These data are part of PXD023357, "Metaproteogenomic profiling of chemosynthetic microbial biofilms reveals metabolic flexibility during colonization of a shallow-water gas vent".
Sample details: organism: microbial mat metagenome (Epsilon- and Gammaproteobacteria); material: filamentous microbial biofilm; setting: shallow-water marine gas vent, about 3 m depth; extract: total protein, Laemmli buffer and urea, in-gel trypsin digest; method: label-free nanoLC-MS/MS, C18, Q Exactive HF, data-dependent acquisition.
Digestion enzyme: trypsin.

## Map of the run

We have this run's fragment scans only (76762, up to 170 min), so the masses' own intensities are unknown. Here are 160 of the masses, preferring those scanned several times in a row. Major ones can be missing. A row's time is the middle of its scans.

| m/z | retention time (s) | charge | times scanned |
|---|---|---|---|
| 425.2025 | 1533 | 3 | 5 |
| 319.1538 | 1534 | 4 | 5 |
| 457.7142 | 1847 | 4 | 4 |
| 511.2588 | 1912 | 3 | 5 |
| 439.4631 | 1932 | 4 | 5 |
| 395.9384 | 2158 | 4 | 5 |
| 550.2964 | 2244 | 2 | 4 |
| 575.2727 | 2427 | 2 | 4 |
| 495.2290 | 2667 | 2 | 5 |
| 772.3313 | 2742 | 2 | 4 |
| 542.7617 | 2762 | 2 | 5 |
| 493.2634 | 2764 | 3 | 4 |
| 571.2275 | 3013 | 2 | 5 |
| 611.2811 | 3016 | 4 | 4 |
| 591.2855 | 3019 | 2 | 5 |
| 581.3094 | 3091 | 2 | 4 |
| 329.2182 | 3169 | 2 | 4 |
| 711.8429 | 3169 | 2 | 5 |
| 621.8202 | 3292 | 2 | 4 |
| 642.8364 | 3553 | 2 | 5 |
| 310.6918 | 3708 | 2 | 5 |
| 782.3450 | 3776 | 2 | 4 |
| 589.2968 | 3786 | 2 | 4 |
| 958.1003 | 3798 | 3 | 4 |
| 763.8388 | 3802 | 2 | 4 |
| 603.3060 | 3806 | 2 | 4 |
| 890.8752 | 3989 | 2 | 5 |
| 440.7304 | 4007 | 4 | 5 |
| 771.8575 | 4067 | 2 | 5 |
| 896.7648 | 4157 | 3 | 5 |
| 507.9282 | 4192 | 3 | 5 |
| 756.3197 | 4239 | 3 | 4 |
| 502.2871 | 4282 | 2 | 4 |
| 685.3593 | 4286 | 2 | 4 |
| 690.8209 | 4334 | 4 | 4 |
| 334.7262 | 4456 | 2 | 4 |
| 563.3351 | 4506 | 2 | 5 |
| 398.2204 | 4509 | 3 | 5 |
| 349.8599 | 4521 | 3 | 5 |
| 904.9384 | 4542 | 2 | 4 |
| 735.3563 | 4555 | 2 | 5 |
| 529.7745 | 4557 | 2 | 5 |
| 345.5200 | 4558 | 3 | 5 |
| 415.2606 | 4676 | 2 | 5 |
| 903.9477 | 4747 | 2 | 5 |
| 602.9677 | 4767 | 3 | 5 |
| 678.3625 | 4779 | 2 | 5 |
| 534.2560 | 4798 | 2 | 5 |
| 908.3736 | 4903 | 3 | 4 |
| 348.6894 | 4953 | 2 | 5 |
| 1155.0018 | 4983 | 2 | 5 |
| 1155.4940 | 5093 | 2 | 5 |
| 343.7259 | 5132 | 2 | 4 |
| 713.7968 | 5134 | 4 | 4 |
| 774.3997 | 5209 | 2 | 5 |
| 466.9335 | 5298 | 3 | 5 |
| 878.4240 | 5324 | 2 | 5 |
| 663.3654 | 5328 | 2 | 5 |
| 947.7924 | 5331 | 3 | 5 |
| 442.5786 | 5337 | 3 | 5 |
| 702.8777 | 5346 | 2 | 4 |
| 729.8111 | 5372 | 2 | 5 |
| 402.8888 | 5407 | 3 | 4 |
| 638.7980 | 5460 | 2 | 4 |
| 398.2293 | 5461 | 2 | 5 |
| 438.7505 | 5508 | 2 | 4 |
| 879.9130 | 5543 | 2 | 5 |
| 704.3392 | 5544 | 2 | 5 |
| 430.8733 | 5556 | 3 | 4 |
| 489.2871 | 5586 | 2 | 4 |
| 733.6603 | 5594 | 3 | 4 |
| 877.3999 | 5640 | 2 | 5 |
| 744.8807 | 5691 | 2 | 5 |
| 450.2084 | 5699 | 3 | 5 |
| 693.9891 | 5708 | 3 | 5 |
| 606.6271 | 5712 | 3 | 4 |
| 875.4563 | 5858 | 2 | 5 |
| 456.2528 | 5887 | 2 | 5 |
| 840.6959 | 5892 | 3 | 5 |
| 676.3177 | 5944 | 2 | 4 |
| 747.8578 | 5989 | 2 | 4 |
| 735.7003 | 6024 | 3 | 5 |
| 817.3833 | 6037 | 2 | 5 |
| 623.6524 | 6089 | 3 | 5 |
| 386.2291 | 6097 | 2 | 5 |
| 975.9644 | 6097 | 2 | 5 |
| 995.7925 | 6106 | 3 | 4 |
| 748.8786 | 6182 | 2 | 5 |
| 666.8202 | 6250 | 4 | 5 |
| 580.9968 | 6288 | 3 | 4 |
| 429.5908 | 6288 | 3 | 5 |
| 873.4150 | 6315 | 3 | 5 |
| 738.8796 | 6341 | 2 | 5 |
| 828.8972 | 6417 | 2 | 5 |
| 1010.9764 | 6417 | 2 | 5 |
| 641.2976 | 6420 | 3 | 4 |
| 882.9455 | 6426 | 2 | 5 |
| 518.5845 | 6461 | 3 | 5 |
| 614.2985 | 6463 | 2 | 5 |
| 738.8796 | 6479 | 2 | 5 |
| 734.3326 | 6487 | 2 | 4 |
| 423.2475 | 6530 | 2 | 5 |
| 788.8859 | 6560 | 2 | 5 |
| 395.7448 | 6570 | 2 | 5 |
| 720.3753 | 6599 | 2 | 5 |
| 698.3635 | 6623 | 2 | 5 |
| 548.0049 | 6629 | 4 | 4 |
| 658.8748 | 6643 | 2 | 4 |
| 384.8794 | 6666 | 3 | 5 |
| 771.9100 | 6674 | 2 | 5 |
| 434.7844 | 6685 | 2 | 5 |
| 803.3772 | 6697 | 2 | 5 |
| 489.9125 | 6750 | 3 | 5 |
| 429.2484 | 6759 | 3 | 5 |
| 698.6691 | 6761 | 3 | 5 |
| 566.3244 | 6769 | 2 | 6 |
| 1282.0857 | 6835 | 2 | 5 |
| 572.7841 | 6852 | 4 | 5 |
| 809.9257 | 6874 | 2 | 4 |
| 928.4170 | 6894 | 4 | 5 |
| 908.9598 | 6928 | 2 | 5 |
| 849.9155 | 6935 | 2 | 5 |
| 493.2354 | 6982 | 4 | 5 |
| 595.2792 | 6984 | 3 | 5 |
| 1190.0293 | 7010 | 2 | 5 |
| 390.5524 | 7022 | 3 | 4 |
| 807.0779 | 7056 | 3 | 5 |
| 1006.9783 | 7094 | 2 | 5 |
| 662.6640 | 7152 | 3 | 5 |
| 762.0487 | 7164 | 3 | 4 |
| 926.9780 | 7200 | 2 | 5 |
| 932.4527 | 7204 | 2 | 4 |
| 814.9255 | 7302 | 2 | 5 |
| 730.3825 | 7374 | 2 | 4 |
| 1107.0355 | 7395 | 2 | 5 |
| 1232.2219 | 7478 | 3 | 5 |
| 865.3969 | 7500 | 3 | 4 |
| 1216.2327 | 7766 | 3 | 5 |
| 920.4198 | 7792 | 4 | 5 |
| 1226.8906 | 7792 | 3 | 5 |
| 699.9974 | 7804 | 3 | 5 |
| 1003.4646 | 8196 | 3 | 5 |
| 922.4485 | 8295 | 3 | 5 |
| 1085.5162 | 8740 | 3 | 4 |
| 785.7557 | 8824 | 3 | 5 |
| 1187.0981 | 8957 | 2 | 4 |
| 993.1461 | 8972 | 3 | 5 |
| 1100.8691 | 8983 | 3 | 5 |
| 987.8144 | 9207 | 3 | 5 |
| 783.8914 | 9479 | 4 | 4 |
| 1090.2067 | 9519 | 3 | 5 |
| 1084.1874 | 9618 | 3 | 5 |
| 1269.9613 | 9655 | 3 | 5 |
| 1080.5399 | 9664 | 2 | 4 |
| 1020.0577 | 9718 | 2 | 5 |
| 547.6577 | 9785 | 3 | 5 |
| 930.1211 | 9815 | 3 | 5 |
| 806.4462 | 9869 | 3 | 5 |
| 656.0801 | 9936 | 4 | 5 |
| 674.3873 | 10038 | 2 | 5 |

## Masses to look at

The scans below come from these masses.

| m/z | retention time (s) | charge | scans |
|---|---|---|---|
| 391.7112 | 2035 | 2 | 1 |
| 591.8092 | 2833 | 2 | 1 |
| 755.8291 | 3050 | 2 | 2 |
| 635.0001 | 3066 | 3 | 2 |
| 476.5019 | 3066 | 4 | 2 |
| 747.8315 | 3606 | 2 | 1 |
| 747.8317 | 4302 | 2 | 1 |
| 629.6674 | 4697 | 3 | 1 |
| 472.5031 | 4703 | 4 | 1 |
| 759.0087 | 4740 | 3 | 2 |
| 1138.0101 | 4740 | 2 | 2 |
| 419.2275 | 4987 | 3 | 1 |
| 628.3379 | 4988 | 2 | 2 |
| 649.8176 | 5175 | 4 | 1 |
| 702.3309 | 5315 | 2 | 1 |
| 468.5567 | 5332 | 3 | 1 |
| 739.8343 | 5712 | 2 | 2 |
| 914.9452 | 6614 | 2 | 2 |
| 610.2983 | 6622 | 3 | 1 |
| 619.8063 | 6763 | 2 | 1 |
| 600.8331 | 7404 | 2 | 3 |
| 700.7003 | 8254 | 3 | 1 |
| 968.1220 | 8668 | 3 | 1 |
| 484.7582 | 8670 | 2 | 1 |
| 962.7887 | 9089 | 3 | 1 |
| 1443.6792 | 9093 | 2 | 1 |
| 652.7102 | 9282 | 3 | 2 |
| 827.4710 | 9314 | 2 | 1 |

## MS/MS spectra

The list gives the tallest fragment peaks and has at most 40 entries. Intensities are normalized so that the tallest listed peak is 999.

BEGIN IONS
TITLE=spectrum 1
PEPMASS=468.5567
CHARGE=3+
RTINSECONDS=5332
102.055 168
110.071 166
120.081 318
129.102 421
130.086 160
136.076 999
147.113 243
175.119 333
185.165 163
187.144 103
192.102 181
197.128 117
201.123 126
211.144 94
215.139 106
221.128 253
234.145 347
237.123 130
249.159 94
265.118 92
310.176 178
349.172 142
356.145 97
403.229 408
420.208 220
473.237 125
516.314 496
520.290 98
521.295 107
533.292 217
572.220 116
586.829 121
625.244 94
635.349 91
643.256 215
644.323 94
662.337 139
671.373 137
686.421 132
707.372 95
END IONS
Ions assigned: 147.11 [y(1) +K], 234.15 [y(2) +S], 349.17 [y(3) +D], 420.21 [y(4) +A], 533.29 [y(5) +L], 662.34 [y(6) +E], 572.22 [b(5)], 643.26 [b(6) +A], 129.10 [y(1)-H2O], 130.09 [y(1)-NH3], 644.32 [y(6)-H2O], 625.24 [b(6)-H2O], 356.15 [internal PEE], 102.06 [E immonium]
Candidate peptides: {"SPEEEAVELADSK": 0.99}

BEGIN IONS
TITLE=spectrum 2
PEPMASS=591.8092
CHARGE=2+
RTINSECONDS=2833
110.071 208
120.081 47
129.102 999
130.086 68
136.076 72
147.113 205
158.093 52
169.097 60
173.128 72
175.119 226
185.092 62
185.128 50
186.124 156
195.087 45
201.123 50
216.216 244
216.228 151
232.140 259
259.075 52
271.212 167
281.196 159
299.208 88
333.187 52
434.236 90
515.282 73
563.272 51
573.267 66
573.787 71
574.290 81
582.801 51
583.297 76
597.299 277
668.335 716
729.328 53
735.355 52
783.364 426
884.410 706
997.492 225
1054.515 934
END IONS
Ions assigned: 175.12 [y(1) +R], 232.14 [y(2) +G], 333.19 [y(3) +T], 434.24 [y(4) +T], 597.30 [y(5) +Y], 668.34 [y(6) +A], 783.36 [y(7) +D], 884.41 [y(8) +T], 997.49 [y(9) +I], 1054.52 [y(10) +G], 186.12 [b(2) +KG], 299.21 [b(3) +I], 515.28 [b(5) +TD], 158.09 [y(1)-NH3], 169.10 [b(2)-NH3], 281.20 [b(3)-H2O], 271.21 [a(3)], 582.80 [precursor-H2O 2+], 583.30 [precursor-NH3 2+], 136.08 [Y immonium]
Candidate peptides: {"KGITDAYTTGR": 0.99}

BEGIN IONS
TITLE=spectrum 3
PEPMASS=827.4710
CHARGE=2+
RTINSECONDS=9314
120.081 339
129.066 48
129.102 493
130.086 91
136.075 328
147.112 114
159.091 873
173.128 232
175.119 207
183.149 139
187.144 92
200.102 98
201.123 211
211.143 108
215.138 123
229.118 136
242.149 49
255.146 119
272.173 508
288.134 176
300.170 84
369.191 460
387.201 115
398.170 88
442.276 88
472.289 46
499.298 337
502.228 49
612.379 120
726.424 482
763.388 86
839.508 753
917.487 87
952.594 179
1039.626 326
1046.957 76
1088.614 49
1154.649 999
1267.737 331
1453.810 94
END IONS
Ions assigned: no assignments
Candidate peptides: unidentified

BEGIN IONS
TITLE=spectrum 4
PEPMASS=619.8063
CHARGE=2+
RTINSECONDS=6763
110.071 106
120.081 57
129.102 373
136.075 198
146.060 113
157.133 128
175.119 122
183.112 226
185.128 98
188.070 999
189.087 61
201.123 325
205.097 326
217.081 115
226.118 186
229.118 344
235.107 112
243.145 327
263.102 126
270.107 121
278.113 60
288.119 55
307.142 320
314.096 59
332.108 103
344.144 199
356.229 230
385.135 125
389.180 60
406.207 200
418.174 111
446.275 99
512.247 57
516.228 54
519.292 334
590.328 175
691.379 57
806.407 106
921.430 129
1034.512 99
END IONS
Ions assigned: 205.10 [y(1) +W], 446.28 [y(3) +KI], 229.12 [b(2) +LD], 344.14 [b(3) +D], 516.23 [b(5) +TA], 921.43 [b(8) +YNK], 1034.51 [b(9) +I], 201.12 [a(2)], 270.11 [internal DTA-H2O], 288.12 [internal DTA], 314.10 [internal DDT-H2O], 332.11 [internal DDT], 356.23 [internal NKI], 406.21 [internal YNK], 519.29 [internal YNKI], 136.08 [Y immonium]
Candidate peptides: {"LDDTAYNKIW": 0.85, "something unlisted": 0.15}

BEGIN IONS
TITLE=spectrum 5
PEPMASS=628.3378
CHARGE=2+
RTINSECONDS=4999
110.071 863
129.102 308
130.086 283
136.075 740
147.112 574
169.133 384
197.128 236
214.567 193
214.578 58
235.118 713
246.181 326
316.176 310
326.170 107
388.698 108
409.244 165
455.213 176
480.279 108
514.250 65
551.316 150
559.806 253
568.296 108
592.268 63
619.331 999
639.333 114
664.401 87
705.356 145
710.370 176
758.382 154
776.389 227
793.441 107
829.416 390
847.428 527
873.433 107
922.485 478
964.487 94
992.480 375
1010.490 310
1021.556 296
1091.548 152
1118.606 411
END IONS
Ions assigned: 147.11 [y(1) +K], 246.18 [y(2) +V], 409.24 [y(3) +Y], 480.28 [y(4) +A], 551.32 [y(5) +A], 664.40 [y(6) +I], 793.44 [y(7) +E], 922.49 [y(8) +E], 1021.56 [y(9) +V], 1118.61 [y(10) +P], 559.81 [y(10) 2+], 235.12 [b(2) +HP], 592.27 [b(5) +VEE], 705.36 [b(6) +I], 776.39 [b(7) +A], 388.70 [b(7) 2+], 847.43 [b(8) +A], 1010.49 [b(9) +Y], 129.10 [y(1)-H2O], 130.09 [y(1)-NH3], 316.18 [b(3)-H2O], 758.38 [b(7)-H2O], 829.42 [b(8)-H2O], 992.48 [b(9)-H2O], 1091.55 [b(10)-H2O], 619.33 [precursor-H2O 2+], 169.13 [internal PV-CO], 197.13 [internal PV], 326.17 [internal PVE], 455.21 [internal PVEE], 568.30 [internal PVEEI], 639.33 [internal PVEEIA], 110.07 [H immonium], 136.08 [Y immonium]
Candidate peptides: {"HPVEEIAAYVK": 0.99}

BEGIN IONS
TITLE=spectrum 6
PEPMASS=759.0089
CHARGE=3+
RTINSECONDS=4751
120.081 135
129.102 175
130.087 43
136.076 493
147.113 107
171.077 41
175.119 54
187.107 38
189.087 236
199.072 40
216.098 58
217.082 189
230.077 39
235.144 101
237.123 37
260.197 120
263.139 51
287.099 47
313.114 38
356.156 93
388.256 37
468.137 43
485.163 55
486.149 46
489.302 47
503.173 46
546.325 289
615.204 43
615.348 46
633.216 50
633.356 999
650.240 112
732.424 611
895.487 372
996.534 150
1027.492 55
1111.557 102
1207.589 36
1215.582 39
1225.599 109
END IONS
Ions assigned: 147.11 [y(1) +K], 260.20 [y(2) +I], 388.26 [y(3) +Q], 489.30 [y(4) +T], 546.33 [y(5) +G], 633.36 [y(6) +S], 732.42 [y(7) +V], 895.49 [y(8) +Y], 996.53 [y(9) +T], 1111.56 [y(10) +D], 1225.60 [y(11) +N], 217.08 [b(2) +SE], 503.17 [b(5) +DGN], 650.24 [b(6) +F], 129.10 [y(1)-H2O], 130.09 [y(1)-NH3], 615.35 [y(6)-H2O], 1207.59 [y(11)-H2O], 199.07 [b(2)-H2O], 485.16 [b(5)-H2O], 486.15 [b(5)-NH3], 633.22 [b(6)-NH3], 189.09 [a(2)], 187.11 [internal VS], 216.10 [internal SQ], 230.08 [internal ND], 235.14 [internal YV-CO], 263.14 [internal YV], 287.10 [internal DGN], 120.08 [F immonium], 136.08 [Y immonium]
Candidate peptides: {"SEDGNFANSQNDTYVSGTQIK": 0.99}

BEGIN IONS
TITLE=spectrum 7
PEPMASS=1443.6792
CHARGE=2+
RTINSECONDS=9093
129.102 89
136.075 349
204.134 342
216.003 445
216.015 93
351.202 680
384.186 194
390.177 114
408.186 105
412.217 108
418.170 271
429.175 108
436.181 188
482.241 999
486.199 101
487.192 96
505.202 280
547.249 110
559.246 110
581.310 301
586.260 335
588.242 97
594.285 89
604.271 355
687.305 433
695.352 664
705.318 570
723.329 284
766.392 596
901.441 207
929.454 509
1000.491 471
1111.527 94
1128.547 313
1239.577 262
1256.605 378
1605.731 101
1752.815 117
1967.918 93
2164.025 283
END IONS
Ions assigned: 204.13 [y(2) +GK], 351.20 [y(3) +F], 482.24 [y(4) +M], 581.31 [y(5) +V], 695.35 [y(6) +N], 766.39 [y(7) +A], 929.45 [y(8) +Y], 1000.49 [y(9) +A], 1128.55 [y(10) +Q], 1256.61 [y(11) +Q], 1752.82 [y(14) +FYW], 1967.92 [y(16) +SQ], 2164.03 [y(18) +PV], 436.18 [b(5)], 723.33 [b(8) +SVT], 129.10 [y(1)-H2O], 1111.53 [y(10)-NH3], 1239.58 [y(11)-NH3], 418.17 [b(5)-H2O], 505.20 [b(6)-H2O], 604.27 [b(7)-H2O], 705.32 [b(8)-H2O], 901.44 [b(10)-H2O], 408.19 [a(5)], 412.22 [internal PVSQ], 136.08 [Y immonium]
Candidate peptides: {"GGYGTSVTPVSQFYWQQAYANVMFGK": 0.99}

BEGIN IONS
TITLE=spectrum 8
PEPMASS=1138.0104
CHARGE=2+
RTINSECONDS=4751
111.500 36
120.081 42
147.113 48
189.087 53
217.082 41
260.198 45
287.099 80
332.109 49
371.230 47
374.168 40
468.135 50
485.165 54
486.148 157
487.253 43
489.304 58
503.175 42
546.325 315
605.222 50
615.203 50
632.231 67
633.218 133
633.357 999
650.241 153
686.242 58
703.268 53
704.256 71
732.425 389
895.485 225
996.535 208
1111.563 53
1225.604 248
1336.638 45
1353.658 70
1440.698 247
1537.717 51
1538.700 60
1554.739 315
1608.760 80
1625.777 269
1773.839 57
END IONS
Same neutral mass as scan 6, in a different charge state and at about the same time. The peaks in common include that scan's y(4), y(5), y(6), y(7), y(8), y(9), y(10) and y(11).
Ions assigned: 147.11 [y(1) +K], 260.20 [y(2) +I], 489.30 [y(4) +TQ], 546.33 [y(5) +G], 633.36 [y(6) +S], 732.43 [y(7) +V], 895.49 [y(8) +Y], 996.54 [y(9) +T], 1111.56 [y(10) +D], 1225.60 [y(11) +N], 1353.66 [y(12) +Q], 1440.70 [y(13) +S], 1554.74 [y(14) +N], 1625.78 [y(15) +A], 217.08 [b(2) +SE], 332.11 [b(3) +D], 503.18 [b(5) +GN], 650.24 [b(6) +F], 371.23 [y(3)-NH3], 1336.64 [y(12)-NH3], 1537.72 [y(14)-NH3], 1608.76 [y(15)-NH3], 485.17 [b(5)-H2O], 486.15 [b(5)-NH3], 632.23 [b(6)-H2O], 633.22 [b(6)-NH3], 703.27 [b(7)-H2O], 704.26 [b(7)-NH3], 189.09 [a(2)], 287.10 [internal DGN], 374.17 [internal SGTQ], 120.08 [F immonium]
Candidate peptides: {"SEDGNFANSQNDTYVSGTQIK": 0.99}

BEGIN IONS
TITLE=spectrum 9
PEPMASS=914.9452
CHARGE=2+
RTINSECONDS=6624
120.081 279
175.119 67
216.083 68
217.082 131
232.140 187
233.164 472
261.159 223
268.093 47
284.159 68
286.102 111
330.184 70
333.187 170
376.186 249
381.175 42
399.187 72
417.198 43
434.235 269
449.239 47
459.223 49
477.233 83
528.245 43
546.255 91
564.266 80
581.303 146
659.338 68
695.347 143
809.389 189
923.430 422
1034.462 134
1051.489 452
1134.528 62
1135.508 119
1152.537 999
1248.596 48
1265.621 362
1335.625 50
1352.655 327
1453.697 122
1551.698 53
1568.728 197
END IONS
Ions assigned: 175.12 [y(1) +R], 232.14 [y(2) +G], 333.19 [y(3) +T], 434.24 [y(4) +T], 581.30 [y(5) +F], 695.35 [y(6) +N], 809.39 [y(7) +N], 923.43 [y(8) +N], 1051.49 [y(9) +Q], 1152.54 [y(10) +T], 1265.62 [y(11) +L], 1352.66 [y(12) +S], 1453.70 [y(13) +T], 1568.73 [y(14) +D], 261.16 [b(2) +FL], 376.19 [b(3) +D], 477.23 [b(4) +T], 564.27 [b(5) +S], 1034.46 [y(9)-NH3], 1135.51 [y(10)-NH3], 1335.63 [y(12)-NH3], 1551.70 [y(14)-NH3], 459.22 [b(4)-H2O], 546.26 [b(5)-H2O], 659.34 [b(6)-H2O], 233.16 [a(2)], 449.24 [a(4)], 217.08 [internal DT], 417.20 [internal LDTS], 120.08 [F immonium]
Candidate peptides: {"FLDTSLTQNNNFTTGR": 0.99}

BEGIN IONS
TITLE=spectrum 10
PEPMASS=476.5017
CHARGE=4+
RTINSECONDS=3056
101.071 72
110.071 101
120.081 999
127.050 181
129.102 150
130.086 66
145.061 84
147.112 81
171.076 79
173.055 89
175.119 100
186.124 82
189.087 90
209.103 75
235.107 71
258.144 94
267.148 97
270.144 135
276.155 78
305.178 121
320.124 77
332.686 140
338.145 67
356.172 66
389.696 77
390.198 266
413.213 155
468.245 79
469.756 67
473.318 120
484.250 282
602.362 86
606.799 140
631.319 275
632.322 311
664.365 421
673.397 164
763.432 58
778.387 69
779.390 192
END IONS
Ions assigned: 175.12 [y(1) +R], 473.32 [y(4) +AVK], 602.36 [y(5) +E], 673.40 [y(6) +A], 258.14 [b(2) +EK], 606.80 [b(11)-H2O 2+], 101.07 [Q immonium], 110.07 [H immonium], 120.08 [F immonium]
Candidate peptides: {"EKHFITGAQAM(+15.99)AEAVKR": 0.90}

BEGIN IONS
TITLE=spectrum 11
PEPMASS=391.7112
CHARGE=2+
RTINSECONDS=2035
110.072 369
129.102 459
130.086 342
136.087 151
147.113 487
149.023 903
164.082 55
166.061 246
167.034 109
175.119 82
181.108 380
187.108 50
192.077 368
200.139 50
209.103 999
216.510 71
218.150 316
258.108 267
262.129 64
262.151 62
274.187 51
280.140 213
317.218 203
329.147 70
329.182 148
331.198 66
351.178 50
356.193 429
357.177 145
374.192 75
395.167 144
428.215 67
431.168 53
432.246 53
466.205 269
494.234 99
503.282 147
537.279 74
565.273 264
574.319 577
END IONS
Ions assigned: 147.11 [y(1) +K], 218.15 [y(2) +A], 317.22 [y(3) +V], 432.25 [y(4) +D], 503.28 [y(5) +A], 574.32 [y(6) +A], 356.19 [y(7) 2+ +H], 209.10 [b(2) +AH], 280.14 [b(3) +A], 351.18 [b(4) +A], 466.21 [b(5) +D], 565.27 [b(6) +V], 129.10 [y(1)-H2O], 130.09 [y(1)-NH3], 200.14 [y(2)-H2O], 262.13 [b(3)-H2O], 181.11 [a(2)], 537.28 [a(6)], 258.11 [internal AAD], 357.18 [internal AADV], 395.17 [internal HAAD], 110.07 [H immonium]
Candidate peptides: {"AHAADVAK": 0.99}

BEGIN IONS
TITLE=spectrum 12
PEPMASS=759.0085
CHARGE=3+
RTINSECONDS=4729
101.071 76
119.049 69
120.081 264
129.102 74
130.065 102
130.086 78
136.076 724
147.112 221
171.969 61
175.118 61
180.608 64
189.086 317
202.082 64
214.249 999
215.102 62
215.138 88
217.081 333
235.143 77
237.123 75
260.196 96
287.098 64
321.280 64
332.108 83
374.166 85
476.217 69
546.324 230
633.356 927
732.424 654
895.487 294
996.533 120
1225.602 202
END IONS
The same precursor as scan 6 and at about the same time. The peaks in common include that scan's y(1), y(2), y(5), y(6), y(7), y(8), y(9) and y(11).
Ions assigned: 147.11 [y(1) +K], 260.20 [y(2) +I], 546.32 [y(5) +GTQ], 633.36 [y(6) +S], 732.42 [y(7) +V], 895.49 [y(8) +Y], 996.53 [y(9) +T], 1225.60 [y(11) +ND], 217.08 [b(2) +SE], 332.11 [b(3) +D], 129.10 [y(1)-H2O], 130.09 [y(1)-NH3], 189.09 [a(2)], 202.08 [internal NS], 287.10 [internal DGN], 374.17 [internal SGTQ], 101.07 [Q immonium], 120.08 [F immonium], 136.08 [Y immonium]
Candidate peptides: {"SEDGNFANSQNDTYVSGTQIK": 0.99}

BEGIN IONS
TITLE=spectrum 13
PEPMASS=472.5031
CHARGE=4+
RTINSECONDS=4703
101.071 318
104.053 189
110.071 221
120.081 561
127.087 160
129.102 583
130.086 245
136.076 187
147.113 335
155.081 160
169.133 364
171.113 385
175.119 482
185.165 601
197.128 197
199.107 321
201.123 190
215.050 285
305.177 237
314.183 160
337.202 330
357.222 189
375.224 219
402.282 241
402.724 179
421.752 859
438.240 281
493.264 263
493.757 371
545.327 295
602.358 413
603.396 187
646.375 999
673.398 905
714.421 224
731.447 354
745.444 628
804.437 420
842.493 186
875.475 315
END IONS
Against scan 10, the neutral mass is about 15.99 Da lighter. Recurring here: that scan's y(1), y(5) and y(6).
Ions assigned: 175.12 [y(1) +R], 402.28 [y(3) +VK], 602.36 [y(5) +EA], 673.40 [y(6) +A], 337.20 [y(6) 2+], 804.44 [y(7) +M], 402.72 [y(7) 2+], 875.48 [y(8) +A], 438.24 [y(8) 2+], 493.26 [y(9)-H2O 2+], 493.76 [y(9)-NH3 2+], 101.07 [Q immonium], 104.05 [M immonium], 110.07 [H immonium], 120.08 [F immonium]
Candidate peptides: {"EKHFITGAQAMAEAVKR": 0.90}

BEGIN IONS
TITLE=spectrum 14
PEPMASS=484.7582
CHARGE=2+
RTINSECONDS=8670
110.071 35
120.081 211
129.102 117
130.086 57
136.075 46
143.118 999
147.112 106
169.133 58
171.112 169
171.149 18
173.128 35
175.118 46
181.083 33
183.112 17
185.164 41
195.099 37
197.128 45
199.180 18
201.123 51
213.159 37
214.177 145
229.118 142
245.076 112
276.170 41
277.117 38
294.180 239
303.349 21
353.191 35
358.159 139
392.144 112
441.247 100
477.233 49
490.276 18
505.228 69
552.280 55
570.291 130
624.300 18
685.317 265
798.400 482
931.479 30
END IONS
Ions assigned: 147.11 [y(1) +K], 294.18 [y(2) +F], 441.25 [y(3) +F], 570.29 [y(4) +E], 685.32 [y(5) +D], 798.40 [y(6) +L], 171.11 [b(2) +GI], 129.10 [y(1)-H2O], 130.09 [y(1)-NH3], 276.17 [y(2)-H2O], 552.28 [y(4)-H2O], 143.12 [a(2)], 201.12 [internal LD-CO], 229.12 [internal LD], 245.08 [internal DE], 277.12 [internal EF], 358.16 [internal LDE], 392.14 [internal DEF], 505.23 [internal LDEF], 120.08 [F immonium]
Candidate peptides: {"GILDEFFK": 0.95}

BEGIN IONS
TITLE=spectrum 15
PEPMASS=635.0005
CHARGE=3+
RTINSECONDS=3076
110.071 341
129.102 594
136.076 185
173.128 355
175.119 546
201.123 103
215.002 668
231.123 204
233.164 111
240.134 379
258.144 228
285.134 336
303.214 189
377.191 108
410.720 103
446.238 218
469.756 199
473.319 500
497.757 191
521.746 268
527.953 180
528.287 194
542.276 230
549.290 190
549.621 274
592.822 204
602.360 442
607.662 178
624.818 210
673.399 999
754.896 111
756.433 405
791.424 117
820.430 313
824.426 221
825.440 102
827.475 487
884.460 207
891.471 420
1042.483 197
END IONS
The same neutral mass as scan 10, in a different charge state and at about the same time. Recurring here: scan 10's b(2), y(1), y(4), y(5) and y(6).
Ions assigned: 175.12 [y(1) +R], 303.21 [y(2) +K], 473.32 [y(4) +AV], 602.36 [y(5) +E], 673.40 [y(6) +A], 820.43 [y(7) +M(+15.99)], 410.72 [y(7) 2+], 891.47 [y(8) +A], 446.24 [y(8) 2+], 624.82 [y(12) 2+], 754.90 [y(14) 2+ +FI], 549.29 [y(15) 3+ +H], 258.14 [b(2) +EK], 542.28 [b(4) +HF], 884.46 [b(8)], 756.43 [y(7)-CH4SO], 827.48 [y(8)-CH4SO], 592.82 [y(12)-CH4SO 2+], 240.13 [b(2)-H2O], 377.19 [b(3)-H2O], 497.76 [b(9)-H2O 2+], 285.13 [internal HF], 110.07 [H immonium], 549.62 [y(15) 3+ isotope]
Candidate peptides: {"EKHFITGAQAM(+15.99)AEAVKR": 0.99}

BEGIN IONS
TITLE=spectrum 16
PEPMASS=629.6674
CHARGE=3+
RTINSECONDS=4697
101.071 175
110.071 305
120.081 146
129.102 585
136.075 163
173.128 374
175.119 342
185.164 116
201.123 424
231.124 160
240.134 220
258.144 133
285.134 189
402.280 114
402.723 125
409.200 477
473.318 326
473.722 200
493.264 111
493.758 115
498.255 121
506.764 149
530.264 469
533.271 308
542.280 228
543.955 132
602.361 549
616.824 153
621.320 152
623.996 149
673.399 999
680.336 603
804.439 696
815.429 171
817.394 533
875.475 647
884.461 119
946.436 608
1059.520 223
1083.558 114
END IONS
Same neutral mass as scan 13, in a different charge state and at about the same time. Recurring here: scan 13's y(1), y(3), y(5), y(6), y(7), y(7) 2+ and y(8).
Ions assigned: 175.12 [y(1) +R], 402.28 [y(3) +VK], 473.32 [y(4) +A], 602.36 [y(5) +E], 673.40 [y(6) +A], 804.44 [y(7) +M], 402.72 [y(7) 2+], 875.48 [y(8) +A], 616.82 [y(12) 2+], 815.43 [y(15) 2+ +HFI], 543.96 [y(15) 3+], 258.14 [b(2) +EK], 884.46 [b(8)], 506.76 [b(9) 2+ +Q], 1083.56 [b(10) +A], 493.26 [y(9)-H2O 2+], 493.76 [y(9)-NH3 2+], 240.13 [b(2)-H2O], 498.26 [b(9)-NH3 2+], 624.00 [precursor-NH3 3+], 285.13 [internal HF], 101.07 [Q immonium], 110.07 [H immonium], 120.08 [F immonium]
Candidate peptides: {"EKHFITGAQAMAEAVKR": 0.99}

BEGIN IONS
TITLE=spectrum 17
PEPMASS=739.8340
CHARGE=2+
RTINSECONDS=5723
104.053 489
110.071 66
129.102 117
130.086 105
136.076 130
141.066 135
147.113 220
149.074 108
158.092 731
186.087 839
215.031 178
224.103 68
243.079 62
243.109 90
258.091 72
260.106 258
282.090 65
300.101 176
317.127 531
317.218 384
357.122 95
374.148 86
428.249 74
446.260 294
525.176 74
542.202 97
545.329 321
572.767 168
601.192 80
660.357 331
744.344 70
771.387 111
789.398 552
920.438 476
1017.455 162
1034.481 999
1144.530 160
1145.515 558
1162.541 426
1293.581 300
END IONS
Ions assigned: 147.11 [y(1) +K], 317.22 [y(3) +GL], 446.26 [y(4) +E], 545.33 [y(5) +V], 660.36 [y(6) +D], 789.40 [y(7) +E], 920.44 [y(8) +M], 1034.48 [y(9) +N], 1162.54 [y(10) +Q], 1293.58 [y(11) +M], 186.09 [b(2) +NA], 317.13 [b(3) +M], 129.10 [y(1)-H2O], 130.09 [y(1)-NH3], 428.25 [y(4)-H2O], 771.39 [y(7)-H2O], 1017.46 [y(9)-NH3], 1144.53 [y(10)-H2O], 1145.52 [y(10)-NH3], 572.77 [y(10)-H2O 2+], 300.10 [b(3)-NH3], 542.20 [b(5)-NH3], 158.09 [a(2)], 243.11 [internal QN], 260.11 [internal MQ], 374.15 [internal MQN], 104.05 [M immonium]
Candidate peptides: {"NAMQNMEDVEGLK": 0.99}

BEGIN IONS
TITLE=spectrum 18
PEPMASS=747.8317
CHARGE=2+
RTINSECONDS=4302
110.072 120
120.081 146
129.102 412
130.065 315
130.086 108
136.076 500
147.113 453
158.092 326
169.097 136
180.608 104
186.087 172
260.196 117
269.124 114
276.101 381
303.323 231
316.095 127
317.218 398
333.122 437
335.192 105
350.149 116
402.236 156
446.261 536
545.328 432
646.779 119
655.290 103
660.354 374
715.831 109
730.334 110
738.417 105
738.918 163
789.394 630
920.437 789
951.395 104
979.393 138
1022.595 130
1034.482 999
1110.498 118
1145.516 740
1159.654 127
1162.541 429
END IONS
Compared with scan 17, this peptide measures about 16.00 Da heavier. The peaks in common include scan 17's y(3), y(4), y(5), y(6), y(7), y(8), y(9) and y(10). Shifted by that mass: scan 17's b(3) to 333.12.
Ions assigned: 147.11 [y(1) +K], 260.20 [y(2) +L], 317.22 [y(3) +G], 446.26 [y(4) +E], 545.33 [y(5) +V], 660.35 [y(6) +D], 789.39 [y(7) +E], 920.44 [y(8) +M], 1034.48 [y(9) +N], 1162.54 [y(10) +Q], 655.29 [y(11) 2+ +M(+15.99)], 186.09 [b(2) +NA], 333.12 [b(3) +M(+15.99)], 129.10 [y(1)-H2O], 130.09 [y(1)-NH3], 1145.52 [y(10)-NH3], 646.78 [y(11)-NH3 2+], 269.12 [b(3)-CH4SO], 316.10 [b(3)-NH3], 158.09 [a(2)], 715.83 [precursor-CH4SO 2+], 276.10 [internal M(+15.99)Q]
Candidate peptides: {"NAM(+15.99)QNMEDVEGLK": 0.99}

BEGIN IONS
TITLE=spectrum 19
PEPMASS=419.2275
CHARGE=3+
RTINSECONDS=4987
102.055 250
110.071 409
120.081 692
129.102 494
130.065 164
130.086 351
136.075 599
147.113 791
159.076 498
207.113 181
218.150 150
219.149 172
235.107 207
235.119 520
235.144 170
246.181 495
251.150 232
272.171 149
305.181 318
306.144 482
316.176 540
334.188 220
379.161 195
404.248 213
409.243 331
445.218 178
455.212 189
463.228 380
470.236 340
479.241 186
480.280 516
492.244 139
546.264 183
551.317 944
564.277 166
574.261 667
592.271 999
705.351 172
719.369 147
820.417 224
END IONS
The same neutral mass as scan 5, at another charge and at about the same time. The peaks in common include scan 5's b(2), b(5), b(6), y(1), y(2), y(3), y(4) and y(5).
Ions assigned: 147.11 [y(1) +K], 246.18 [y(2) +V], 409.24 [y(3) +Y], 480.28 [y(4) +A], 551.32 [y(5) +A], 235.12 [b(2) +HP], 334.19 [b(3) +V], 463.23 [b(4) +E], 592.27 [b(5) +E], 705.35 [b(6) +I], 129.10 [y(1)-H2O], 130.09 [y(1)-NH3], 316.18 [b(3)-H2O], 445.22 [b(4)-H2O], 574.26 [b(5)-H2O], 564.28 [a(5)], 207.11 [internal AY-CO], 235.11 [internal AY], 306.14 [internal AAY], 455.21 [internal PVEE], 102.06 [E immonium], 110.07 [H immonium], 136.08 [Y immonium]
Candidate peptides: {"HPVEEIAAYVK": 0.99}

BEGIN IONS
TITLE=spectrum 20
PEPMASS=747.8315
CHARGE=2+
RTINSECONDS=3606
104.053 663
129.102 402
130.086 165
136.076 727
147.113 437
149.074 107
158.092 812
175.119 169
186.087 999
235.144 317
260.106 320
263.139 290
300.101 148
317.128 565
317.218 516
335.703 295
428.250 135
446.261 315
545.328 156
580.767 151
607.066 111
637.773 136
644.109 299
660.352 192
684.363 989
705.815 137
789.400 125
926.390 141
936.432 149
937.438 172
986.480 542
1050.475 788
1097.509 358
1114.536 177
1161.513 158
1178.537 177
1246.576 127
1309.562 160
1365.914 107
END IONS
Same precursor as scan 18, but 12 min earlier. A modification may sit on another residue here, which would move the fragments between the two sites. The peaks in common include scan 18's b(2), y(1), y(3), y(4), y(5), y(6) and y(7).
Ions assigned: 147.11 [y(1) +K], 317.22 [y(3) +GL], 446.26 [y(4) +E], 545.33 [y(5) +V], 660.35 [y(6) +D], 789.40 [y(7) +E], 936.43 [y(8) +M(+15.99)], 1050.48 [y(9) +N], 1178.54 [y(10) +Q], 186.09 [b(2) +NA], 317.13 [b(3) +M], 129.10 [y(1)-H2O], 130.09 [y(1)-NH3], 428.25 [y(4)-H2O], 986.48 [y(9)-CH4SO], 1114.54 [y(10)-CH4SO], 1161.51 [y(10)-NH3], 580.77 [y(10)-H2O 2+], 300.10 [b(3)-NH3], 158.09 [a(2)], 260.11 [internal MQ], 104.05 [M immonium], 937.44 [y(8) isotope]
Candidate peptides: {"NAMQNM(+15.99)EDVEGLK": 0.99}

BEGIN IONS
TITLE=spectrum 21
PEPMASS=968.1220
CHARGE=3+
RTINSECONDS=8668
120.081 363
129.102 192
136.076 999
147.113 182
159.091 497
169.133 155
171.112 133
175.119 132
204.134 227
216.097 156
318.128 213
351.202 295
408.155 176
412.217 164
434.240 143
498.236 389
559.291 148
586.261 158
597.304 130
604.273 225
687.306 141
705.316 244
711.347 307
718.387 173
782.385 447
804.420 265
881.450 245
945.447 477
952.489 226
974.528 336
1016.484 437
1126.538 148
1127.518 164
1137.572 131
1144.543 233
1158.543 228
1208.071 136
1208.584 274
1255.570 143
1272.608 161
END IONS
Compared with scan 7, the neutral mass is about 16.00 Da heavier. Recurring here: scan 7's y(2) and y(3). Shifted by that mass: that scan's y(4) to 498.24, y(5) to 597.30, y(6) to 711.35, y(7) to 782.39, y(8) to 945.45.
Ions assigned: 147.11 [y(1) +K], 204.13 [y(2) +G], 351.20 [y(3) +F], 498.24 [y(4) +M(+15.99)], 597.30 [y(5) +V], 711.35 [y(6) +N], 782.39 [y(7) +A], 945.45 [y(8) +Y], 1016.48 [y(9) +A], 1144.54 [y(10) +Q], 1272.61 [y(11) +Q], 129.10 [y(1)-H2O], 434.24 [y(4)-CH4SO], 718.39 [y(7)-CH4SO], 881.45 [y(8)-CH4SO], 952.49 [y(9)-CH4SO], 1127.52 [y(10)-NH3], 1255.57 [y(11)-NH3], 604.27 [b(7)-H2O], 705.32 [b(8)-H2O], 216.10 [internal SQ], 412.22 [internal PVSQ], 120.08 [F immonium], 136.08 [Y immonium], 159.09 [W immonium]
Candidate peptides: {"GGYGTSVTPVSQFYWQQAYANVM(+15.99)FGK": 0.90}

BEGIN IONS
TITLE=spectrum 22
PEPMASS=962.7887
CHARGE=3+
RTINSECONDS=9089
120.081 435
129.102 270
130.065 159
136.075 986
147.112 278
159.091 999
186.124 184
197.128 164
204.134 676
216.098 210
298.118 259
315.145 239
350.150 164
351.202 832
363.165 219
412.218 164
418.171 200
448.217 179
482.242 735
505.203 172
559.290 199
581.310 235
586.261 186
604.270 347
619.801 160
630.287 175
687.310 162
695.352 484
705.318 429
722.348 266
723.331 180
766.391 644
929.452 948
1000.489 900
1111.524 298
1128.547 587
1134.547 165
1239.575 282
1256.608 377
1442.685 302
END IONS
Same neutral mass as scan 7, at another charge and at about the same time. Shared peaks include that scan's y(4), y(5), y(6), y(7), y(8), y(9), y(10) and y(11).
Ions assigned: 147.11 [y(1) +K], 204.13 [y(2) +G], 351.20 [y(3) +F], 482.24 [y(4) +M], 581.31 [y(5) +V], 695.35 [y(6) +N], 766.39 [y(7) +A], 929.45 [y(8) +Y], 1000.49 [y(9) +A], 1128.55 [y(10) +Q], 1256.61 [y(11) +Q], 1442.69 [y(12) +W], 723.33 [b(8)], 1134.55 [b(12)], 129.10 [y(1)-H2O], 186.12 [y(2)-H2O], 1111.52 [y(10)-NH3], 1239.58 [y(11)-NH3], 418.17 [b(5)-H2O], 505.20 [b(6)-H2O], 604.27 [b(7)-H2O], 705.32 [b(8)-H2O], 197.13 [internal PV], 216.10 [internal SQ], 315.15 [internal WQ], 350.15 [internal YW], 363.17 [internal SQF], 412.22 [internal PVSQ], 448.22 [internal YANV], 559.29 [internal PVSQF], 722.35 [internal PVSQFY], 120.08 [F immonium], 136.08 [Y immonium], 159.09 [W immonium]
Candidate peptides: {"GGYGTSVTPVSQFYWQQAYANVMFGK": 0.99}

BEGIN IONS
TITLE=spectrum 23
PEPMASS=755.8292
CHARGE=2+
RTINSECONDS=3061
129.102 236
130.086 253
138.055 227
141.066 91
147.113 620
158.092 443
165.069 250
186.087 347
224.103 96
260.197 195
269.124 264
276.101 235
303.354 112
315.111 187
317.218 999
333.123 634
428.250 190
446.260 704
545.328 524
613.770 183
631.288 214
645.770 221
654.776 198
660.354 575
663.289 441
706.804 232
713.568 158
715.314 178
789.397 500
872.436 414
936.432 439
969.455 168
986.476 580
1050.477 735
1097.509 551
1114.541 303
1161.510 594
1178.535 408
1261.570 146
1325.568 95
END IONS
Against scan 18, the neutral mass is about 16.00 Da heavier. The peaks in common include that scan's b(3), y(1), y(2), y(3), y(4), y(5), y(6) and y(7). Shifted by that mass, divided by the ion's charge: that scan's y(8) to 936.43, y(9) to 1050.48, y(10) to 1178.54, y(11) 2+ to 663.29.
Ions assigned: 147.11 [y(1) +K], 260.20 [y(2) +L], 317.22 [y(3) +G], 446.26 [y(4) +E], 545.33 [y(5) +V], 660.35 [y(6) +D], 789.40 [y(7) +E], 936.43 [y(8) +M(+15.99)], 1050.48 [y(9) +N], 1178.54 [y(10) +Q], 1325.57 [y(11) +M(+15.99)], 663.29 [y(11) 2+], 186.09 [b(2) +NA], 333.12 [b(3) +M(+15.99)], 129.10 [y(1)-H2O], 130.09 [y(1)-NH3], 428.25 [y(4)-H2O], 872.44 [y(8)-CH4SO], 986.48 [y(9)-CH4SO], 1114.54 [y(10)-CH4SO], 1161.51 [y(10)-NH3], 1261.57 [y(11)-CH4SO], 631.29 [y(11)-CH4SO 2+], 654.78 [y(11)-NH3 2+], 269.12 [b(3)-CH4SO], 315.11 [b(3)-H2O], 158.09 [a(2)], 276.10 [internal M(+15.99)Q]
Candidate peptides: {"NAM(+15.99)QNM(+15.99)EDVEGLK": 0.99}

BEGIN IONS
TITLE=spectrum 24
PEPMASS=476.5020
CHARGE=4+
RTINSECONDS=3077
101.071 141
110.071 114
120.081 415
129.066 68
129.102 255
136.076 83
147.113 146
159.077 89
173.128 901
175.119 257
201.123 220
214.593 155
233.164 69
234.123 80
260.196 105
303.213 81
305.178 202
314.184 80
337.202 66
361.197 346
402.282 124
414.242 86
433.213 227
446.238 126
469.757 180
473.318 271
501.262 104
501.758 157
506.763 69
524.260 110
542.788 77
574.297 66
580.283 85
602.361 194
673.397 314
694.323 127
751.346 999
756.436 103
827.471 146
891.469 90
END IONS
The same neutral mass as scan 15, at another charge and at about the same time. Shared peaks include scan 15's y(1), y(2), y(4), y(5), y(6), y(8) and y(8) 2+.
Ions assigned: 175.12 [y(1) +R], 303.21 [y(2) +K], 402.28 [y(3) +V], 473.32 [y(4) +A], 602.36 [y(5) +E], 673.40 [y(6) +A], 337.20 [y(6) 2+], 891.47 [y(8) +AM(+15.99)], 446.24 [y(8) 2+], 574.30 [y(11) 2+ +GAQ], 506.76 [b(9) 2+], 756.44 [y(7)-CH4SO], 827.47 [y(8)-CH4SO], 414.24 [y(8)-CH4SO 2+], 501.26 [y(9)-H2O 2+], 501.76 [y(9)-NH3 2+], 524.26 [b(4)-H2O], 129.07 [internal GA], 159.08 [internal TG], 101.07 [Q immonium], 110.07 [H immonium], 120.08 [F immonium]
Candidate peptides: {"EKHFITGAQAM(+15.99)AEAVKR": 0.99}

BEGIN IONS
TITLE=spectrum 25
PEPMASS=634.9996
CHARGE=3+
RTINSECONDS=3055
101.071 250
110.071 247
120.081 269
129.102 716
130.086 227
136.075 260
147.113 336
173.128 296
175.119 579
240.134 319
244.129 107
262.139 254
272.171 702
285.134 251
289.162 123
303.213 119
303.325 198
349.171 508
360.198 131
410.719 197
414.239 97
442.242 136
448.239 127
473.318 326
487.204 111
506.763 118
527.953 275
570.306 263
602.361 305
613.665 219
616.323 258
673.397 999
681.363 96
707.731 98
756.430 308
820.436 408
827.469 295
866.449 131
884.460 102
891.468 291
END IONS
Same neutral mass as scan 10, at another charge and at about the same time. Recurring here: scan 10's y(1), y(4), y(5) and y(6).
Ions assigned: 175.12 [y(1) +R], 303.21 [y(2) +K], 473.32 [y(4) +AV], 602.36 [y(5) +E], 673.40 [y(6) +A], 820.44 [y(7) +M(+15.99)], 410.72 [y(7) 2+], 891.47 [y(8) +A], 681.36 [y(13) 2+], 884.46 [b(8)], 506.76 [b(9) 2+ +Q], 756.43 [y(7)-CH4SO], 827.47 [y(8)-CH4SO], 240.13 [b(2)-H2O], 866.45 [b(8)-H2O], 613.67 [precursor-CH4SO 3+], 285.13 [internal HF], 101.07 [Q immonium], 110.07 [H immonium], 120.08 [F immonium]
Candidate peptides: {"EKHFITGAQAM(+15.99)AEAVKR": 0.99}

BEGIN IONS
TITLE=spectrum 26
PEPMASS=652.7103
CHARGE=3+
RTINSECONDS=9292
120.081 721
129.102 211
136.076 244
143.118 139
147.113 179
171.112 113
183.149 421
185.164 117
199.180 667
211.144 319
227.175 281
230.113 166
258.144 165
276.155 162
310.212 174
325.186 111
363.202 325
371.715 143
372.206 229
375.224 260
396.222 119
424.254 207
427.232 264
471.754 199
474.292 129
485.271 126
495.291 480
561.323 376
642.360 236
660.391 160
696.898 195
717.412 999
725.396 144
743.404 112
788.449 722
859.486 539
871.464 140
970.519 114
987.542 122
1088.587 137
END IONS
Ions assigned: 147.11 [y(1) +K], 276.16 [y(2) +E], 375.22 [y(3) +V], 474.29 [y(4) +V], 561.32 [y(5) +S], 660.39 [y(6) +V], 717.41 [y(7) +G], 788.45 [y(8) +A], 859.49 [y(9) +A], 987.54 [y(10) +Q], 1088.59 [y(11) +T], 227.18 [b(2) +LL], 129.10 [y(1)-H2O], 258.14 [y(2)-H2O], 970.52 [y(10)-NH3], 485.27 [y(10)-H2O 2+], 199.18 [a(2)], 183.15 [internal LP-CO], 211.14 [internal LP], 230.11 [internal TQ], 310.21 [internal PIV], 424.25 [internal PIVN], 495.29 [internal PIVNA], 642.36 [internal PIVNAF], 120.08 [F immonium]
Candidate peptides: {"LLPIVNAFTQAAGVSVVEK": 0.99}

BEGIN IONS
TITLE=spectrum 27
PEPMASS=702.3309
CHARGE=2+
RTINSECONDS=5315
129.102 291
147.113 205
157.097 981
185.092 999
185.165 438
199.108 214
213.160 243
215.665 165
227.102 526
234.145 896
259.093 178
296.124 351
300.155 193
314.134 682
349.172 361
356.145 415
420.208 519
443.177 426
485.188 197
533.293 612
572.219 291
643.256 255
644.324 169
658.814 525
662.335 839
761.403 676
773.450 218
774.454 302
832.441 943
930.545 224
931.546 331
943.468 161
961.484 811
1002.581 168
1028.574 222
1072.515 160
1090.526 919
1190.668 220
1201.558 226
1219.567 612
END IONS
Same neutral mass as scan 1, at another charge and at about the same time. Shared peaks include scan 1's b(5), b(6), y(1), y(2), y(3), y(4), y(5) and y(6).
Ions assigned: 147.11 [y(1) +K], 234.15 [y(2) +S], 349.17 [y(3) +D], 420.21 [y(4) +A], 533.29 [y(5) +L], 662.34 [y(6) +E], 761.40 [y(7) +V], 832.44 [y(8) +A], 961.48 [y(9) +E], 1090.53 [y(10) +E], 1219.57 [y(11) +E], 658.81 [y(12) 2+ +P], 185.09 [b(2) +SP], 314.13 [b(3) +E], 443.18 [b(4) +E], 572.22 [b(5) +E], 643.26 [b(6) +A], 129.10 [y(1)-H2O], 644.32 [y(6)-H2O], 943.47 [y(9)-H2O], 1072.52 [y(10)-H2O], 1201.56 [y(11)-H2O], 296.12 [b(3)-H2O], 157.10 [a(2)], 199.11 [internal PE-CO], 227.10 [internal PE], 259.09 [internal EE], 300.16 [internal EAV], 356.15 [internal PEE], 485.19 [internal PEEE]
Candidate peptides: {"SPEEEAVELADSK": 0.99}

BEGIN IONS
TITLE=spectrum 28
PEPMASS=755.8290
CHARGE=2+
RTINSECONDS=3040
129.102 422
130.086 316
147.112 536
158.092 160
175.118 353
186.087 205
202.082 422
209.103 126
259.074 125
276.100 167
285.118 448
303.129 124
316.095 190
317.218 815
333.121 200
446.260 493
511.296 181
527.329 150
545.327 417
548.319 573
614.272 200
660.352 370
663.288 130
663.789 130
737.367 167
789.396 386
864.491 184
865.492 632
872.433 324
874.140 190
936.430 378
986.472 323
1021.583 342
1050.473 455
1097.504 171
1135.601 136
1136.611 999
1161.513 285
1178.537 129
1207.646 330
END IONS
Same precursor as scan 23 and at about the same time. Recurring here: that scan's y(4), y(5), y(6), y(7), y(8), y(9), y(10) and y(11) 2+.
Ions assigned: 147.11 [y(1) +K], 317.22 [y(3) +GL], 446.26 [y(4) +E], 545.33 [y(5) +V], 660.35 [y(6) +D], 789.40 [y(7) +E], 936.43 [y(8) +M(+15.99)], 1050.47 [y(9) +N], 1178.54 [y(10) +Q], 663.29 [y(11) 2+ +M(+15.99)], 186.09 [b(2) +NA], 333.12 [b(3) +M(+15.99)], 129.10 [y(1)-H2O], 130.09 [y(1)-NH3], 872.43 [y(8)-CH4SO], 986.47 [y(9)-CH4SO], 1161.51 [y(10)-NH3], 316.10 [b(3)-NH3], 158.09 [a(2)], 276.10 [internal M(+15.99)Q], 663.79 [y(11) 2+ isotope]
Candidate peptides: {"NAM(+15.99)QNM(+15.99)EDVEGLK": 0.99}

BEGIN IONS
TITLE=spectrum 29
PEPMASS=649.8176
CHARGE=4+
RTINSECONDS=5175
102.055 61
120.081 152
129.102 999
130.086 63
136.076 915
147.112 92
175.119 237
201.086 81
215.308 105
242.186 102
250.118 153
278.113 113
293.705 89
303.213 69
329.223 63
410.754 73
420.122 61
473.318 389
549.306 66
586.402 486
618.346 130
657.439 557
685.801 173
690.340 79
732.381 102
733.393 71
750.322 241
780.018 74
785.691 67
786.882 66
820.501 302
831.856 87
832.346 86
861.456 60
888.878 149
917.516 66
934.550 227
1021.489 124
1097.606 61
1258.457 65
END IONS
Ions assigned: 175.12 [y(1) +R], 303.21 [y(2) +K], 473.32 [y(4) +GL], 586.40 [y(5) +L], 293.71 [y(5) 2+], 657.44 [y(6) +A], 329.22 [y(6) 2+], 820.50 [y(7) +Y], 410.75 [y(7) 2+], 934.55 [y(8) +N], 1097.61 [y(9) +Y], 549.31 [y(9) 2+], 786.88 [y(14) 2+], 785.69 [y(21) 3+], 242.19 [b(2) +IK], 685.80 [b(13) 2+], 750.32 [b(14) 2+ +E], 831.86 [b(15) 2+ +Y], 888.88 [b(16) 2+ +N], 917.52 [y(8)-NH3], 250.12 [internal YN-CO], 278.11 [internal YN], 102.06 [E immonium], 136.08 [Y immonium]
Candidate peptides: {"IKIEGHC(+57.02)DASGSDEYNYALGLKR": 0.98}

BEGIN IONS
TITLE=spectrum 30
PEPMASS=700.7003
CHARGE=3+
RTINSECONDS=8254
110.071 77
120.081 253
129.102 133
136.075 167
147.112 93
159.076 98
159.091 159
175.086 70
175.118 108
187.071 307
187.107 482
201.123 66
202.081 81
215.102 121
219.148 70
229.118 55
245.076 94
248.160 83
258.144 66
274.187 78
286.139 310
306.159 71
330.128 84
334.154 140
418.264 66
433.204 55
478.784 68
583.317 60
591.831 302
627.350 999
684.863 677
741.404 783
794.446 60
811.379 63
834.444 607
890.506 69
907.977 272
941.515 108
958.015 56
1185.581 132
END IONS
Ions assigned: 175.12 [y(1) +R], 478.78 [y(8) 2+], 591.83 [y(10) 2+ +PE], 627.35 [y(11) 2+ +A], 684.86 [y(12) 2+ +D], 741.40 [y(13) 2+ +L], 834.44 [y(14) 2+ +W], 907.98 [y(15) 2+ +F], 187.07 [b(2) +GE], 286.14 [b(3) +V], 433.20 [b(4) +F], 583.32 [y(10)-NH3 2+], 159.08 [a(2)], 258.14 [a(3)], 201.12 [internal EV-CO], 229.12 [internal EV], 306.16 [internal FW-CO], 334.15 [internal FW], 120.08 [F immonium], 159.09 [W immonium]
Candidate peptides: {"GEVFWLDAPEVNITRPTR": 0.99}

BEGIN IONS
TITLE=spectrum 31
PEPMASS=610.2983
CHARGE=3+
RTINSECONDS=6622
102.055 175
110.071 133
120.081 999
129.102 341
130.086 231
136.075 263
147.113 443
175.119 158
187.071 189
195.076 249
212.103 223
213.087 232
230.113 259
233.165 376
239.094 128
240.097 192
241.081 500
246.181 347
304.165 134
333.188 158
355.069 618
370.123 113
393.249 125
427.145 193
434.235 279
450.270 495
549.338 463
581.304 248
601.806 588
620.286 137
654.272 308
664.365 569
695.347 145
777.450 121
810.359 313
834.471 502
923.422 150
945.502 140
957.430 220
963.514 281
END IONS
Same neutral mass as scan 9, at another charge and at about the same time. The peaks in common include that scan's y(1), y(3), y(4), y(5) and y(6).
Ions assigned: 175.12 [y(1) +R], 333.19 [y(3) +TG], 434.24 [y(4) +T], 581.30 [y(5) +F], 695.35 [y(6) +N], 233.17 [a(2)], 120.08 [F immonium]
Candidate peptides: {"FLDTSLTQNNNFTTGR": 0.90}

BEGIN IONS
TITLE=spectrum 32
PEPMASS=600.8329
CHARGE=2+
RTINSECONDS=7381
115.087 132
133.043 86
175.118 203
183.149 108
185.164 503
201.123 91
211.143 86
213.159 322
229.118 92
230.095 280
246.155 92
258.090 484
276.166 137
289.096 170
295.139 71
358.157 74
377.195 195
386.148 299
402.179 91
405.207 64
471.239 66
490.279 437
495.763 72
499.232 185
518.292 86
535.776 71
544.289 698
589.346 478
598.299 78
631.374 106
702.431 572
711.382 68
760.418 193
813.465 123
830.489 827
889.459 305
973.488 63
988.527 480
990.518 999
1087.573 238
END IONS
Ions assigned: 175.12 [y(1) +R], 246.16 [y(2) +A], 377.20 [y(3) +M], 490.28 [y(4) +L], 589.35 [y(5) +V], 702.43 [y(6) +L], 830.49 [y(7) +Q], 990.52 [y(8) +C(+57.02)], 495.76 [y(8) 2+], 1087.57 [y(9) +P], 544.29 [y(9) 2+], 211.14 [b(2) +IP], 499.23 [b(4) +C(+57.02)Q], 711.38 [b(6) +LV], 813.47 [y(7)-NH3], 973.49 [y(8)-NH3], 535.78 [y(9)-NH3 2+], 183.15 [a(2)], 471.24 [a(4)], 185.16 [internal LV-CO], 213.16 [internal LV], 230.10 [internal PC(+57.02)-CO], 258.09 [internal PC(+57.02)], 289.10 [internal C(+57.02)Q], 386.15 [internal PC(+57.02)Q], 402.18 [internal C(+57.02)QL], 598.30 [internal PC(+57.02)QLV], 133.04 [C(cam) immonium]
Candidate peptides: {"IPC(+57.02)QLVLMAR": 0.99}

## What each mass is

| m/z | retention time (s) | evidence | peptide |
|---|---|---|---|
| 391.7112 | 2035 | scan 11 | AHAADVAK |
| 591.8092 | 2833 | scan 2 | KGITDAYTTGR |
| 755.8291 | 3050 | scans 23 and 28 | NAM(+15.99)QNM(+15.99)EDVEGLK |
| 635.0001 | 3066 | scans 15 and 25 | EKHFITGAQAM(+15.99)AEAVKR |
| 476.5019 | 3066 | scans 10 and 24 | EKHFITGAQAM(+15.99)AEAVKR |
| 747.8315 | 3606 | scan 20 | NAMQNM(+15.99)EDVEGLK |
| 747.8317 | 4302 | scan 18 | NAM(+15.99)QNMEDVEGLK |
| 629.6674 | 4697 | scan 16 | EKHFITGAQAMAEAVKR |
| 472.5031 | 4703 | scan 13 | EKHFITGAQAMAEAVKR |
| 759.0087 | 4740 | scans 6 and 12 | SEDGNFANSQNDTYVSGTQIK |
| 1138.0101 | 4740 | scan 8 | SEDGNFANSQNDTYVSGTQIK |
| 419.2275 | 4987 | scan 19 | HPVEEIAAYVK |
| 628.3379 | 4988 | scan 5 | HPVEEIAAYVK |
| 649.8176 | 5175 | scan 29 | IKIEGHC(+57.02)DASGSDEYNYALGLKR |
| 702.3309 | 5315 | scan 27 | SPEEEAVELADSK |
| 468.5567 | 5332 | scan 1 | SPEEEAVELADSK |
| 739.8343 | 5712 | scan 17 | NAMQNMEDVEGLK |
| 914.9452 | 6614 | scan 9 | FLDTSLTQNNNFTTGR |
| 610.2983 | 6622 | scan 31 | FLDTSLTQNNNFTTGR |
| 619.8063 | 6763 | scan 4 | LDDTAYNKIW |
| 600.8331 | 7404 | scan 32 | IPC(+57.02)QLVLMAR |
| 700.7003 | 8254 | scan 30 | GEVFWLDAPEVNITRPTR |
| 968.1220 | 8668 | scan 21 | GGYGTSVTPVSQFYWQQAYANVM(+15.99)FGK |
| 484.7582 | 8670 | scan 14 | GILDEFFK |
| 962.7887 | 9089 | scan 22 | GGYGTSVTPVSQFYWQQAYANVMFGK |
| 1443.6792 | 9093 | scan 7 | GGYGTSVTPVSQFYWQQAYANVMFGK |
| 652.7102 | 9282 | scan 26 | LLPIVNAFTQAAGVSVVEK |
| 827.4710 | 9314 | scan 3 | no label |